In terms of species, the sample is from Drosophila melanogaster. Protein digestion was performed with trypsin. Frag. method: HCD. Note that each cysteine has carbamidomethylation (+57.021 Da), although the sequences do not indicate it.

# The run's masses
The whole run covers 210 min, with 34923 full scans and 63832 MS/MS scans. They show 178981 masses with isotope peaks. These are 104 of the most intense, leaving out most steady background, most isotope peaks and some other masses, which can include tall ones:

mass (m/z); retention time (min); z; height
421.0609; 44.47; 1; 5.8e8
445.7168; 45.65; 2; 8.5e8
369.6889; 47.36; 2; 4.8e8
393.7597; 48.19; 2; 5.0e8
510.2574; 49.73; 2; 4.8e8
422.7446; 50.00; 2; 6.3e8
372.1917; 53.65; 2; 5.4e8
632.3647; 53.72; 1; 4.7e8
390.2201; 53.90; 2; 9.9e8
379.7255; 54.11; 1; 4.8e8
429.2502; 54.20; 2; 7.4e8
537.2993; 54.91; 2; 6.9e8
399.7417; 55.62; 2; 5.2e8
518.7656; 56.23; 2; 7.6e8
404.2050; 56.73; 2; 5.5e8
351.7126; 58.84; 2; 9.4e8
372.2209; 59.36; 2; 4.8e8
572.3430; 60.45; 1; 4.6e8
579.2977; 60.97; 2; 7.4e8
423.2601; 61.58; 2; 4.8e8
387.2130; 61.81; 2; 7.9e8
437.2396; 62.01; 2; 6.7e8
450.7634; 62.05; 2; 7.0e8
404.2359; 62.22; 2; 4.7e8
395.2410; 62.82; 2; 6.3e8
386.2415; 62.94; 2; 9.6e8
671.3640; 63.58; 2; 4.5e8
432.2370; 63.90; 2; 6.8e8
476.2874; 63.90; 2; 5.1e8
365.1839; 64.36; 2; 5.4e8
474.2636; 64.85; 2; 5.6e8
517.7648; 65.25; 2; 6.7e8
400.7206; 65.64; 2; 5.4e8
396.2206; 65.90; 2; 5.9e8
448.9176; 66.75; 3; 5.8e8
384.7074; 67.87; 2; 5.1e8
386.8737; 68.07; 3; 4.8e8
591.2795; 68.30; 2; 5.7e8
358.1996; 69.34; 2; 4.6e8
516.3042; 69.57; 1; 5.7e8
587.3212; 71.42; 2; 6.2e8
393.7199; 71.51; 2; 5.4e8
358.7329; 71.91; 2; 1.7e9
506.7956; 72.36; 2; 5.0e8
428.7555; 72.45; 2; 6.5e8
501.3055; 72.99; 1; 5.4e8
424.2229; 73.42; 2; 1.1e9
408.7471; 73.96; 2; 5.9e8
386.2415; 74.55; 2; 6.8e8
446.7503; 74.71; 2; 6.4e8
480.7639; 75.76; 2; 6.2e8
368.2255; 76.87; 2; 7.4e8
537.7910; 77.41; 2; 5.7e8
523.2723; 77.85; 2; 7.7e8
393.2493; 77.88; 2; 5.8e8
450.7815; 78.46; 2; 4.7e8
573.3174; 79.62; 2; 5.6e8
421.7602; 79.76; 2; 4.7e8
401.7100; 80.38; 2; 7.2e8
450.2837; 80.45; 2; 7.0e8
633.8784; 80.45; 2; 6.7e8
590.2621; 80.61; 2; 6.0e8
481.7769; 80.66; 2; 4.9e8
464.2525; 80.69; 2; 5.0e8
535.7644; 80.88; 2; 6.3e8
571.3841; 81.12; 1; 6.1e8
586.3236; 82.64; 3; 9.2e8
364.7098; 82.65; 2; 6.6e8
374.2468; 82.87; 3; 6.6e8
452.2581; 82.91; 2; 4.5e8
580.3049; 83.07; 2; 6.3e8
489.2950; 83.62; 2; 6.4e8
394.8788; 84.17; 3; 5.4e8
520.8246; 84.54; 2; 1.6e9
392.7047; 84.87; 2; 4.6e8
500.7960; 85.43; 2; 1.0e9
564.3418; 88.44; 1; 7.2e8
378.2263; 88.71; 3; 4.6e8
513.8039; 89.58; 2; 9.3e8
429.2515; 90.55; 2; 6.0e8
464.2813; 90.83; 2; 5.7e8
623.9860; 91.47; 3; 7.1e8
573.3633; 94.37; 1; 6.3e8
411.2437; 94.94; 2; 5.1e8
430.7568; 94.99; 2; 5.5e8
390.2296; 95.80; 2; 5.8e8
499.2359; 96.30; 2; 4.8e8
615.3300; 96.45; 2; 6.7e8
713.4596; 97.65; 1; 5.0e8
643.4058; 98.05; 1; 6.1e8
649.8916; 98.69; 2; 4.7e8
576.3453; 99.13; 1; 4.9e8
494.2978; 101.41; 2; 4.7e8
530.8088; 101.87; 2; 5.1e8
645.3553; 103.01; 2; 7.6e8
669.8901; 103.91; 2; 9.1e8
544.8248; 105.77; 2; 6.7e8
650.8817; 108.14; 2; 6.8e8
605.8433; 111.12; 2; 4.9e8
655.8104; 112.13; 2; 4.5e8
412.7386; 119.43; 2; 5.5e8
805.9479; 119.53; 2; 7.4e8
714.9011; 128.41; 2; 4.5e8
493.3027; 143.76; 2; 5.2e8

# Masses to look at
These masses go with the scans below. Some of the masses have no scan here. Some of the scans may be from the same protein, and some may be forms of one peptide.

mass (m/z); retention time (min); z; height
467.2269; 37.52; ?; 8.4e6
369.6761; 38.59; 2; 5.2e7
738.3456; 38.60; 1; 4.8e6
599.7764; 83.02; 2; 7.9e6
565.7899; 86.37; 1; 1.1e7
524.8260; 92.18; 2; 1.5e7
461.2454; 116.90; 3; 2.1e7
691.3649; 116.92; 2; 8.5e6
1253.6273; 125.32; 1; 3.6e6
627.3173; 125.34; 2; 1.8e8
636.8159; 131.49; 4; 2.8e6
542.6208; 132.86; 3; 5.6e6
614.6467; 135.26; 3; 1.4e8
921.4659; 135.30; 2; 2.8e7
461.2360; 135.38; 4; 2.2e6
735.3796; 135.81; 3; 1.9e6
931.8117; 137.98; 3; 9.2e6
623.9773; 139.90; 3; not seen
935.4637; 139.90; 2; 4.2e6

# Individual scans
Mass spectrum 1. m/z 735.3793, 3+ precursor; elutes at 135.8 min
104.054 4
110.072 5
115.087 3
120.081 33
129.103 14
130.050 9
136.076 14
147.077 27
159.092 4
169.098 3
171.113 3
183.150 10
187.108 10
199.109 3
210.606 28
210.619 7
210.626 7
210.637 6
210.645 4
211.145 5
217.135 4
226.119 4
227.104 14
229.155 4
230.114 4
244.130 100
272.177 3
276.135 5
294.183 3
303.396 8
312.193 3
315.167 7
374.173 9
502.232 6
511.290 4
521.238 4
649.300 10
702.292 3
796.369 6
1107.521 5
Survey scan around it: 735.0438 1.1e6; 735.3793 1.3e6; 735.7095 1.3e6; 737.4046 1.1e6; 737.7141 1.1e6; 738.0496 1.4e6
Best candidate: FPEFQFPDVKVDPITQAPQ as its M+1 isotope
Confidence: 0.90
Source protein: ATP synthase-coupling factor 6, mitochondrial (ATPsynCF6, Q24407)
Ions assigned:
m/z 147.077: y1
m/z 244.130: y2
m/z 315.167: y3
m/z 374.173: b3
m/z 521.238: b4
m/z 649.300: b5
m/z 796.369: b6
m/z 1107.521: b9
m/z 130.050: y1-NH3
m/z 226.119: y2-H2O
m/z 227.104: y2-NH3
m/z 217.135: a2
m/z 169.098: int. AP
m/z 183.150: int. PI-CO
m/z 211.145: int. PI
m/z 230.114: int. TQ
m/z 276.135: int. FQ
m/z 294.183: int. PIT-H2O
m/z 312.193: int. PIT
m/z 502.232: int. PEFQ
m/z 511.290: int. PITQA
m/z 120.081: F immonium

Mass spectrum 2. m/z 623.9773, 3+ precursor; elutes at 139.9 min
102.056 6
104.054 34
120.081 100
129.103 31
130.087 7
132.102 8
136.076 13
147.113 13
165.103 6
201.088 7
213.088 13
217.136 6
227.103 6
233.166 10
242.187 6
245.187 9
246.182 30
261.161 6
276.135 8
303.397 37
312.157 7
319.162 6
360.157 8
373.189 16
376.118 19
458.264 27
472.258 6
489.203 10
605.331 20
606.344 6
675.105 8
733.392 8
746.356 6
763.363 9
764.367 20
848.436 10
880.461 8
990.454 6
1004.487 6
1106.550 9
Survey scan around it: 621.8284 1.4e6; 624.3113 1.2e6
Best candidate: (+27.99)-TDMLKFPEFQFPDVK
Confidence: 0.85
Source protein: ATP synthase-coupling factor 6, mitochondrial (ATPsynCF6, Q24407)
Ions assigned:
m/z 147.113: y1
m/z 246.182: y2
m/z 458.264: y4
m/z 605.331: y5
m/z 733.392: y6
m/z 880.461: y7
m/z 1106.550: y9
m/z 376.118: b3
m/z 489.203: b4
m/z 764.367: b6
m/z 129.103: y1-H2O
m/z 130.087: y1-NH3
m/z 746.356: b6-H2O
m/z 102.056: a1
m/z 213.088: int. PD
m/z 227.103: int. PE
m/z 242.187: int. LK
m/z 276.135: int. FQ
m/z 312.157: int. PDV
m/z 360.157: int. DML
m/z 373.189: int. QFP
m/z 104.054: M immonium
m/z 120.081: F immonium

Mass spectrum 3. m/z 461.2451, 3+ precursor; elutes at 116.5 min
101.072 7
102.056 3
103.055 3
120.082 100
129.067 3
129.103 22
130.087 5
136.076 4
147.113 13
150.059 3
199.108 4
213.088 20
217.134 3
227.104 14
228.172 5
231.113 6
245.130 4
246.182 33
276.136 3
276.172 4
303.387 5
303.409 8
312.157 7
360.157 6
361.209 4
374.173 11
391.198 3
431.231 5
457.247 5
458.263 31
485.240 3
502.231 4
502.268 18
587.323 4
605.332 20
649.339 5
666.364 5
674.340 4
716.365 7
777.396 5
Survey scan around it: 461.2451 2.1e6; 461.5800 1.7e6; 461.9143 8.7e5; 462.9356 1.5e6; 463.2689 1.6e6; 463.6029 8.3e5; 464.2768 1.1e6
Compared with scan 2, the neutral mass is about 488.20 Da lighter. Recurring here: that scan's y1, y2, y4 and y5. Moved by the same mass: scan 2's b6 to 276.172 (b2 here).
Best candidate: KFPEFQFPDVK
Confidence: 0.99
Source protein: ATP synthase-coupling factor 6, mitochondrial (ATPsynCF6, Q24407)
Ions assigned:
m/z 147.113: y1
m/z 246.182: y2
m/z 361.209: y3
m/z 458.263: y4
m/z 605.332: y5
m/z 276.172: b2
m/z 502.268: b4
m/z 649.339: b5
m/z 777.396: b6
m/z 129.103: y1-H2O
m/z 130.087: y1-NH3
m/z 228.172: y2-H2O
m/z 587.323: y5-H2O
m/z 716.365: y6-NH3
m/z 485.240: b4-NH3
m/z 199.108: int. PE-CO
m/z 213.088: int. PD
m/z 217.134: int. FP-CO
m/z 227.104: int. PE
m/z 245.130: int. FP
m/z 276.136: int. FQ
m/z 312.157: int. PDV
m/z 360.157: int. FPD
m/z 374.173: int. FPE
m/z 502.231: int. PEFQ
m/z 101.072: Q immonium
m/z 102.056: E immonium
m/z 120.082: F immonium

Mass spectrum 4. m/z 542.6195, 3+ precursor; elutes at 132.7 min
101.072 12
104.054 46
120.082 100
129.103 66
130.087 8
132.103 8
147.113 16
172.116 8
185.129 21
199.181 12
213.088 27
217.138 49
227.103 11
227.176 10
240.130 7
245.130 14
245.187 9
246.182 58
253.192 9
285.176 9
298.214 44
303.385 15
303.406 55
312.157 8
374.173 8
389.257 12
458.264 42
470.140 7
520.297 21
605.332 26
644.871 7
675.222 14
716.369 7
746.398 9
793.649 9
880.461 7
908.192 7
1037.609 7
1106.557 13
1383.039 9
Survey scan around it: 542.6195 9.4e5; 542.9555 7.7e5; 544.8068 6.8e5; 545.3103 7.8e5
Relative to scan 3, the neutral mass is about 244.12 Da heavier. Shared peaks include scan 3's y1, y2, y4 and y5. Shifted by that mass: that scan's b2 to 520.297 (b4 here), b4 to 746.398 (b6 here).
Best candidate: MLKFPEFQFPDVK
Confidence: 0.99
Source protein: ATP synthase-coupling factor 6, mitochondrial (ATPsynCF6, Q24407)
Ions assigned:
m/z 147.113: y1
m/z 246.182: y2
m/z 458.264: y4
m/z 605.332: y5
m/z 880.461: y7
m/z 1106.557: y9
m/z 245.130: b2
m/z 520.297: b4
m/z 746.398: b6
m/z 129.103: y1-H2O
m/z 130.087: y1-NH3
m/z 716.369: y6-NH3
m/z 217.138: a2
m/z 213.088: int. PD
m/z 227.103: int. PE
m/z 312.157: int. PDV
m/z 374.173: int. FPE
m/z 389.257: int. LKF
m/z 101.072: Q immonium
m/z 104.054: M immonium
m/z 120.082: F immonium

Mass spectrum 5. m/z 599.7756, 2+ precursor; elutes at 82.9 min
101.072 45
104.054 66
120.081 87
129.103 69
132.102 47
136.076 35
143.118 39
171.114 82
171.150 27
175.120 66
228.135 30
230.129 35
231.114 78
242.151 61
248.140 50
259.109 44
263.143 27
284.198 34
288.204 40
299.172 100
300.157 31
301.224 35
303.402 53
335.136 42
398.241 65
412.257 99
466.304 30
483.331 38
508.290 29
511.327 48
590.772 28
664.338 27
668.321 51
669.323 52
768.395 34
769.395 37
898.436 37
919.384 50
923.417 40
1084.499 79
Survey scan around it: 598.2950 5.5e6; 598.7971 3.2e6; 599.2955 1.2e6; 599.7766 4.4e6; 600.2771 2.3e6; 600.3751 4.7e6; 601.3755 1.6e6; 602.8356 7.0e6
Best candidate: QFGSDGKTDML
Confidence: 0.80
Source protein: ATP synthase-coupling factor 6, mitochondrial (ATPsynCF6, Q24407), if the peptide is right
Ions assigned:
m/z 132.102: y1
m/z 263.143: y2
m/z 664.338: y6
m/z 923.417: y9
m/z 259.109: b2-NH3
m/z 919.384: b9-NH3
m/z 101.072: a1
m/z 248.140: a2
m/z 590.772: parent-H2O^2+
m/z 104.054: M immonium
m/z 120.081: F immonium

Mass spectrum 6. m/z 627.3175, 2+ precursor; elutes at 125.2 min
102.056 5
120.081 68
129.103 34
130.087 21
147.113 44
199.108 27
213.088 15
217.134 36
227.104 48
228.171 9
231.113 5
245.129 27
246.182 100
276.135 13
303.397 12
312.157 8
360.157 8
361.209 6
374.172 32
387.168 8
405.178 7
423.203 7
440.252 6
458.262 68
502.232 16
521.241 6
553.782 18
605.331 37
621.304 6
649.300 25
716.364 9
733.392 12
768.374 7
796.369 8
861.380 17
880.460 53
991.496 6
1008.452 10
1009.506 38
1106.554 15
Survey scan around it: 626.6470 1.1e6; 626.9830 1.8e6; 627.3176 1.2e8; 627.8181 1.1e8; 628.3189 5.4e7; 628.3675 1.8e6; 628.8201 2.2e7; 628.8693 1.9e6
Relative to scan 3, this peptide measures about 128.09 Da lighter. Recurring here: scan 3's y1, y2, y3, y4 and y5. Moved by the same mass: that scan's b4 to 374.172 (b3 here), b5 to 521.241 (b4 here), b6 to 649.300 (b5 here).
Best candidate: FPEFQFPDVK
Confidence: 0.99
Source protein: ATP synthase-coupling factor 6, mitochondrial (ATPsynCF6, Q24407)
Ions assigned:
m/z 147.113: y1
m/z 246.182: y2
m/z 361.209: y3
m/z 458.262: y4
m/z 605.331: y5
m/z 733.392: y6
m/z 880.460: y7
m/z 1009.506: y8
m/z 1106.554: y9
m/z 553.782: y9^2+
m/z 245.129: b2
m/z 374.172: b3
m/z 521.241: b4
m/z 649.300: b5
m/z 796.369: b6
m/z 1008.452: b8
m/z 129.103: y1-H2O
m/z 130.087: y1-NH3
m/z 228.171: y2-H2O
m/z 440.252: y4-H2O
m/z 716.364: y6-NH3
m/z 991.496: y8-H2O
m/z 217.134: a2
m/z 621.304: a5
m/z 768.374: a6
m/z 199.108: int. PE-CO
m/z 213.088: int. PD
m/z 227.104: int. PE
m/z 276.135: int. FQ
m/z 312.157: int. PDV
m/z 360.157: int. FPD
m/z 387.168: int. EFQ-H2O
m/z 405.178: int. EFQ
m/z 423.203: int. FQF
m/z 502.232: int. PEFQ
m/z 102.056: E immonium
m/z 120.081: F immonium

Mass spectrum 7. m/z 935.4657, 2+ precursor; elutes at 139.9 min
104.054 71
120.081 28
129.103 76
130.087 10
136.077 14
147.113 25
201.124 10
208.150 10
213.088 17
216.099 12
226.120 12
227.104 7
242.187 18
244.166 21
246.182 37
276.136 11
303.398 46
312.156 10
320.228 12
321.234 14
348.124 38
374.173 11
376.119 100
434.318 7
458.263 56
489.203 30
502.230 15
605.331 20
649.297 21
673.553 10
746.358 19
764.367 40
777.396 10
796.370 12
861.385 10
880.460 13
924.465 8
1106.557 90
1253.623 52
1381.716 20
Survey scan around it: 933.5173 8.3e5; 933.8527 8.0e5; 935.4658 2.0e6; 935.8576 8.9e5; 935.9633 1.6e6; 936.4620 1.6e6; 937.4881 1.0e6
The same neutral mass as scan 2, at another charge and at about the same time. Recurring here: scan 2's b4, b6, y1, y2, y4, y5, y7 and y9.
Best candidate: (+27.99)-TDMLKFPEFQFPDVK
Confidence: 0.85
Source protein: ATP synthase-coupling factor 6, mitochondrial (ATPsynCF6, Q24407)
Ions assigned:
m/z 147.113: y1
m/z 246.182: y2
m/z 458.263: y4
m/z 605.331: y5
m/z 880.460: y7
m/z 1106.557: y9
m/z 1253.623: y10
m/z 1381.716: y11
m/z 376.119: b3
m/z 489.203: b4
m/z 764.367: b6
m/z 129.103: y1-H2O
m/z 130.087: y1-NH3
m/z 746.358: b6-H2O
m/z 348.124: a3
m/z 213.088: int. PD
m/z 227.104: int. PE
m/z 242.187: int. LK
m/z 276.136: int. FQ
m/z 312.156: int. PDV
m/z 374.173: int. FPE
m/z 502.230: int. PEFQ
m/z 649.297: int. PEFQF
m/z 104.054: M immonium
m/z 120.081: F immonium

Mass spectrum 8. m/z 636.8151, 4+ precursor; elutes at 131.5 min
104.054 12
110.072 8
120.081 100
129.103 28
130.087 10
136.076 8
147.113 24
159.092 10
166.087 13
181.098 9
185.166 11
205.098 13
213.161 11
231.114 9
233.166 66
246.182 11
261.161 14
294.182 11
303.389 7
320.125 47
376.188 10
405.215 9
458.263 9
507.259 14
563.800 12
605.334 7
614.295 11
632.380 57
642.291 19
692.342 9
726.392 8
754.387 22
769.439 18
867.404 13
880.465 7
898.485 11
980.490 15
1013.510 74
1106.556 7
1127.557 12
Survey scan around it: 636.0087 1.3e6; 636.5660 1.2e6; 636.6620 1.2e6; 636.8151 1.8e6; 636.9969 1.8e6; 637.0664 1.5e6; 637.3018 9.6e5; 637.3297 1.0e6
Relative to scan 4, the neutral mass is about 918.39 Da heavier. Shared peaks include that scan's y1, y2, y4, y5, y7 and y9.
Best candidate: (-17.03)-QFGSDGKTDMLKFPEFQFPDVK
Confidence: 0.90
Source protein: ATP synthase-coupling factor 6, mitochondrial (ATPsynCF6, Q24407)
Ions assigned:
m/z 147.113: y1
m/z 246.182: y2
m/z 458.263: y4
m/z 605.334: y5
m/z 880.465: y7
m/z 1106.556: y9
m/z 129.103: y1-H2O
m/z 130.087: y1-NH3
m/z 231.114: a2
m/z 104.054: M immonium
m/z 120.081: F immonium

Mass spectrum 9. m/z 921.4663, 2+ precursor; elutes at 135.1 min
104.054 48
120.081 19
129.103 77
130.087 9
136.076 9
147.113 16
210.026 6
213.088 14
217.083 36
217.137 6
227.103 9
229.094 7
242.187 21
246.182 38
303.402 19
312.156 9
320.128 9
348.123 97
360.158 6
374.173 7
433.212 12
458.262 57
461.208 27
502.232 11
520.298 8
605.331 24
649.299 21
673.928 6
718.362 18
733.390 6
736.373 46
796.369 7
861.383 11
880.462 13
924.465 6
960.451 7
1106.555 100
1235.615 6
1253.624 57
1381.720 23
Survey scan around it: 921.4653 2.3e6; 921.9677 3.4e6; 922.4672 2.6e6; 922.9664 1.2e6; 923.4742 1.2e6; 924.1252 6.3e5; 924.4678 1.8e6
Relative to scan 2, this peptide measures about 27.99 Da lighter. Recurring here: that scan's y1, y2, y4, y5, y6, y7 and y9. Shifted by that mass: that scan's b3 to 348.123, b4 to 461.208, b6 to 736.373.
Best candidate: TDMLKFPEFQFPDVK
Confidence: 0.99
Source protein: ATP synthase-coupling factor 6, mitochondrial (ATPsynCF6, Q24407)
Ions assigned:
m/z 147.113: y1
m/z 246.182: y2
m/z 458.262: y4
m/z 605.331: y5
m/z 733.390: y6
m/z 880.462: y7
m/z 1106.555: y9
m/z 1253.624: y10
m/z 1381.720: y11
m/z 217.083: b2
m/z 348.123: b3
m/z 461.208: b4
m/z 736.373: b6
m/z 129.103: y1-H2O
m/z 130.087: y1-NH3
m/z 1235.615: y10-H2O
m/z 718.362: b6-H2O
m/z 320.128: a3
m/z 433.212: a4
m/z 213.088: int. PD
m/z 227.103: int. PE
m/z 242.187: int. LK
m/z 312.156: int. PDV
m/z 360.158: int. DML
m/z 374.173: int. FPE
m/z 502.232: int. PEFQ
m/z 520.298: int. MLKF
m/z 649.299: int. PEFQF
m/z 104.054: M immonium
m/z 120.081: F immonium

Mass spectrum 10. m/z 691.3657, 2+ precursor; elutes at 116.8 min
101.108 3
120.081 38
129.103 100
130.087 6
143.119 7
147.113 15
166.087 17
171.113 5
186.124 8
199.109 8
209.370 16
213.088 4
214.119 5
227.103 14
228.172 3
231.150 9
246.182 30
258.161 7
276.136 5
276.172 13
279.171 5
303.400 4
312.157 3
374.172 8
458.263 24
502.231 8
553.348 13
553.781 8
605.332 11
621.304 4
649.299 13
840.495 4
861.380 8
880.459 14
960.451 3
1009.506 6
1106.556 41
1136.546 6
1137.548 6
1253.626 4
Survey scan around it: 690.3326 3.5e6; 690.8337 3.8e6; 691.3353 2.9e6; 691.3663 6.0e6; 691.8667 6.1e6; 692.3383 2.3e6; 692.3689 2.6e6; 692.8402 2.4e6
The same neutral mass as scan 3, at another charge and at about the same time. Shared peaks include scan 3's b2, y1, y2, y4 and y5.
Best candidate: KFPEFQFPDVK
Confidence: 0.99
Source protein: ATP synthase-coupling factor 6, mitochondrial (ATPsynCF6, Q24407)
Ions assigned:
m/z 147.113: y1
m/z 246.182: y2
m/z 458.263: y4
m/z 605.332: y5
m/z 880.459: y7
m/z 1009.506: y8
m/z 1106.556: y9
m/z 553.781: y9^2+
m/z 1253.626: y10
m/z 276.172: b2
m/z 1136.546: b9
m/z 129.103: y1-H2O
m/z 130.087: y1-NH3
m/z 228.172: y2-H2O
m/z 258.161: b2-H2O
m/z 101.108: a1
m/z 199.109: int. PE-CO
m/z 213.088: int. PD
m/z 227.103: int. PE
m/z 276.136: int. FQ
m/z 312.157: int. PDV
m/z 374.172: int. FPE
m/z 502.231: int. PEFQ
m/z 649.299: int. PEFQF
m/z 120.081: F immonium
m/z 1137.548: b9 M+1

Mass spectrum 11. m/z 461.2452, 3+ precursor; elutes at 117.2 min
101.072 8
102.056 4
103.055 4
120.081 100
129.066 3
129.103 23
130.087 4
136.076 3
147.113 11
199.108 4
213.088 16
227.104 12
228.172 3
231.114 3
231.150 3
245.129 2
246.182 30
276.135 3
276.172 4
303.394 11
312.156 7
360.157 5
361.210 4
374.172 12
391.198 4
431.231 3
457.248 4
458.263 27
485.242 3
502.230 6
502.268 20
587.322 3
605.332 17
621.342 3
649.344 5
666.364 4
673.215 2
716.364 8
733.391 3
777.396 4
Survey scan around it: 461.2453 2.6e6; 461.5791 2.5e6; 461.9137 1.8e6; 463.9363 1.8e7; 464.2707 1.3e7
Same precursor as scan 3. Shared peaks include that scan's b2, b4, b6, y1, y2, y3, y4 and y5.
Best candidate: KFPEFQFPDVK
Confidence: 0.99
Source protein: ATP synthase-coupling factor 6, mitochondrial (ATPsynCF6, Q24407)
Ions assigned:
m/z 147.113: y1
m/z 246.182: y2
m/z 361.210: y3
m/z 458.263: y4
m/z 605.332: y5
m/z 733.391: y6
m/z 276.172: b2
m/z 502.268: b4
m/z 777.396: b6
m/z 129.103: y1-H2O
m/z 130.087: y1-NH3
m/z 228.172: y2-H2O
m/z 587.322: y5-H2O
m/z 716.364: y6-NH3
m/z 485.242: b4-NH3
m/z 199.108: int. PE-CO
m/z 213.088: int. PD
m/z 227.104: int. PE
m/z 245.129: int. FP
m/z 276.135: int. FQ
m/z 312.156: int. PDV
m/z 360.157: int. FPD
m/z 374.172: int. FPE
m/z 502.230: int. PEFQ
m/z 101.072: Q immonium
m/z 102.056: E immonium
m/z 120.081: F immonium

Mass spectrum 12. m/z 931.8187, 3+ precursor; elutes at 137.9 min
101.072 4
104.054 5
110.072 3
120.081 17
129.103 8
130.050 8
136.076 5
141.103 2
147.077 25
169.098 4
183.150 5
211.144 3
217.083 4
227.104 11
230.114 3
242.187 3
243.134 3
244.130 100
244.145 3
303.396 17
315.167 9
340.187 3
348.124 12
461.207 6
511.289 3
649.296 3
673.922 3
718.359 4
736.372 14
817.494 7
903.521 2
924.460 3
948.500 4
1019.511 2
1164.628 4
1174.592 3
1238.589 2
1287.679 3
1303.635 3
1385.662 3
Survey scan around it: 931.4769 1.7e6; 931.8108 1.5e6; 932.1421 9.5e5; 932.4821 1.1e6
Best candidate: TDMLKFPEFQFPDVKVDPITQAPQ as its M+2 isotope
Confidence: 0.80
Next best: TDMLKFPEFQ(+0.98)FPDVKVDPITQAPQ as its M+1 isotope (prob. 0.10)
A deamidated peptide is hard to tell from a heavier isotope of the unmodified one.
Source protein: ATP synthase-coupling factor 6, mitochondrial (ATPsynCF6, Q24407)
Ions assigned for the leading candidate:
m/z 147.077: y1
m/z 244.130: y2
m/z 315.167: y3
m/z 217.083: b2
m/z 348.124: b3
m/z 461.207: b4
m/z 736.372: b6
m/z 1019.511: b17^2+
m/z 130.050: y1-NH3
m/z 227.104: y2-NH3
m/z 718.359: b6-H2O
m/z 141.103: int. AP-CO
m/z 169.098: int. AP
m/z 183.150: int. PI-CO
m/z 211.144: int. PI
m/z 230.114: int. TQ
m/z 242.187: int. LK
m/z 511.289: int. PITQA
m/z 649.296: int. PEFQF
m/z 101.072: Q immonium
m/z 104.054: M immonium
m/z 120.081: F immonium

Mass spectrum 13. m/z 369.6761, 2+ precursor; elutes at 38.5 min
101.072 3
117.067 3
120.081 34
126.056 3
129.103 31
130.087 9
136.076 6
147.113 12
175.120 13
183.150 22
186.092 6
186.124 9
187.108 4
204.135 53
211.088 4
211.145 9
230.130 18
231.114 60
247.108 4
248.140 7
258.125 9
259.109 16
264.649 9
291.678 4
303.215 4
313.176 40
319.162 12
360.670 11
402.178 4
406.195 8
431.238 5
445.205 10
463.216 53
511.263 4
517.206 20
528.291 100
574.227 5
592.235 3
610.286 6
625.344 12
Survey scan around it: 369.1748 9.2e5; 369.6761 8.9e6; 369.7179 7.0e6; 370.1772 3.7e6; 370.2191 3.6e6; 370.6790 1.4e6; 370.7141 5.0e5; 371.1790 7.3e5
Best candidate: QFGSDGK
Confidence: 0.99
Source protein: ATP synthase-coupling factor 6, mitochondrial (ATPsynCF6, Q24407)
Ions assigned:
m/z 147.113: y1
m/z 204.135: y2
m/z 319.162: y3
m/z 406.195: y4
m/z 463.216: y5
m/z 610.286: y6
m/z 592.235: b6
m/z 129.103: y1-H2O
m/z 130.087: y1-NH3
m/z 186.124: y2-H2O
m/z 187.108: y2-NH3
m/z 445.205: y5-H2O
m/z 258.125: b2-H2O
m/z 259.109: b2-NH3
m/z 402.178: b4-H2O
m/z 517.206: b5-H2O
m/z 574.227: b6-H2O
m/z 101.072: a1
m/z 248.140: a2
m/z 360.670: parent-H2O^2+
m/z 120.081: F immonium

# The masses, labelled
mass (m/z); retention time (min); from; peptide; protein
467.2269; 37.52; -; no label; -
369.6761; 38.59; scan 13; QFGSDGK; ATPsynCF6
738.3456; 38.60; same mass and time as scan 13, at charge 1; QFGSDGK; ATPsynCF6
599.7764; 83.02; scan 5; QFGSDGKTDML (uncertain); ATPsynCF6, if the peptide is right
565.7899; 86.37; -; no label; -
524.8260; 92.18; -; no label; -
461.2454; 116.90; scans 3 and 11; KFPEFQFPDVK; ATPsynCF6
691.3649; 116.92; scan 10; KFPEFQFPDVK; ATPsynCF6
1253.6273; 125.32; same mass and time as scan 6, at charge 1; FPEFQFPDVK; ATPsynCF6
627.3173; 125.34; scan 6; FPEFQFPDVK; ATPsynCF6
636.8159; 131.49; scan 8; (-17.03)-QFGSDGKTDMLKFPEFQFPDVK; ATPsynCF6
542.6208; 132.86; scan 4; MLKFPEFQFPDVK; ATPsynCF6
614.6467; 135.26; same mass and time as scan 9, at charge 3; TDMLKFPEFQFPDVK; ATPsynCF6
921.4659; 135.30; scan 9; TDMLKFPEFQFPDVK; ATPsynCF6
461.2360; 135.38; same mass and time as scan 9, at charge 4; TDMLKFPEFQFPDVK; ATPsynCF6
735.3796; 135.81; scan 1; FPEFQFPDVKVDPITQAPQ as its M+1 isotope; ATPsynCF6
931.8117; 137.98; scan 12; TDMLKFPEFQFPDVKVDPITQAPQ as its M+2 isotope (uncertain); ATPsynCF6
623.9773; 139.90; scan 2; (+27.99)-TDMLKFPEFQFPDVK; ATPsynCF6
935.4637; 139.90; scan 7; (+27.99)-TDMLKFPEFQFPDVK; ATPsynCF6

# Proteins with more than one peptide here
- Scans 1, 2, 3, 4, 6, 7, 8, 9, 10, 11, 12 and 13: 8 peptides of ATP synthase-coupling factor 6, mitochondrial (ATPsynCF6, Q24407). These scans cover residues 76-106 of its 106 residues. Scan 5 may belong here too.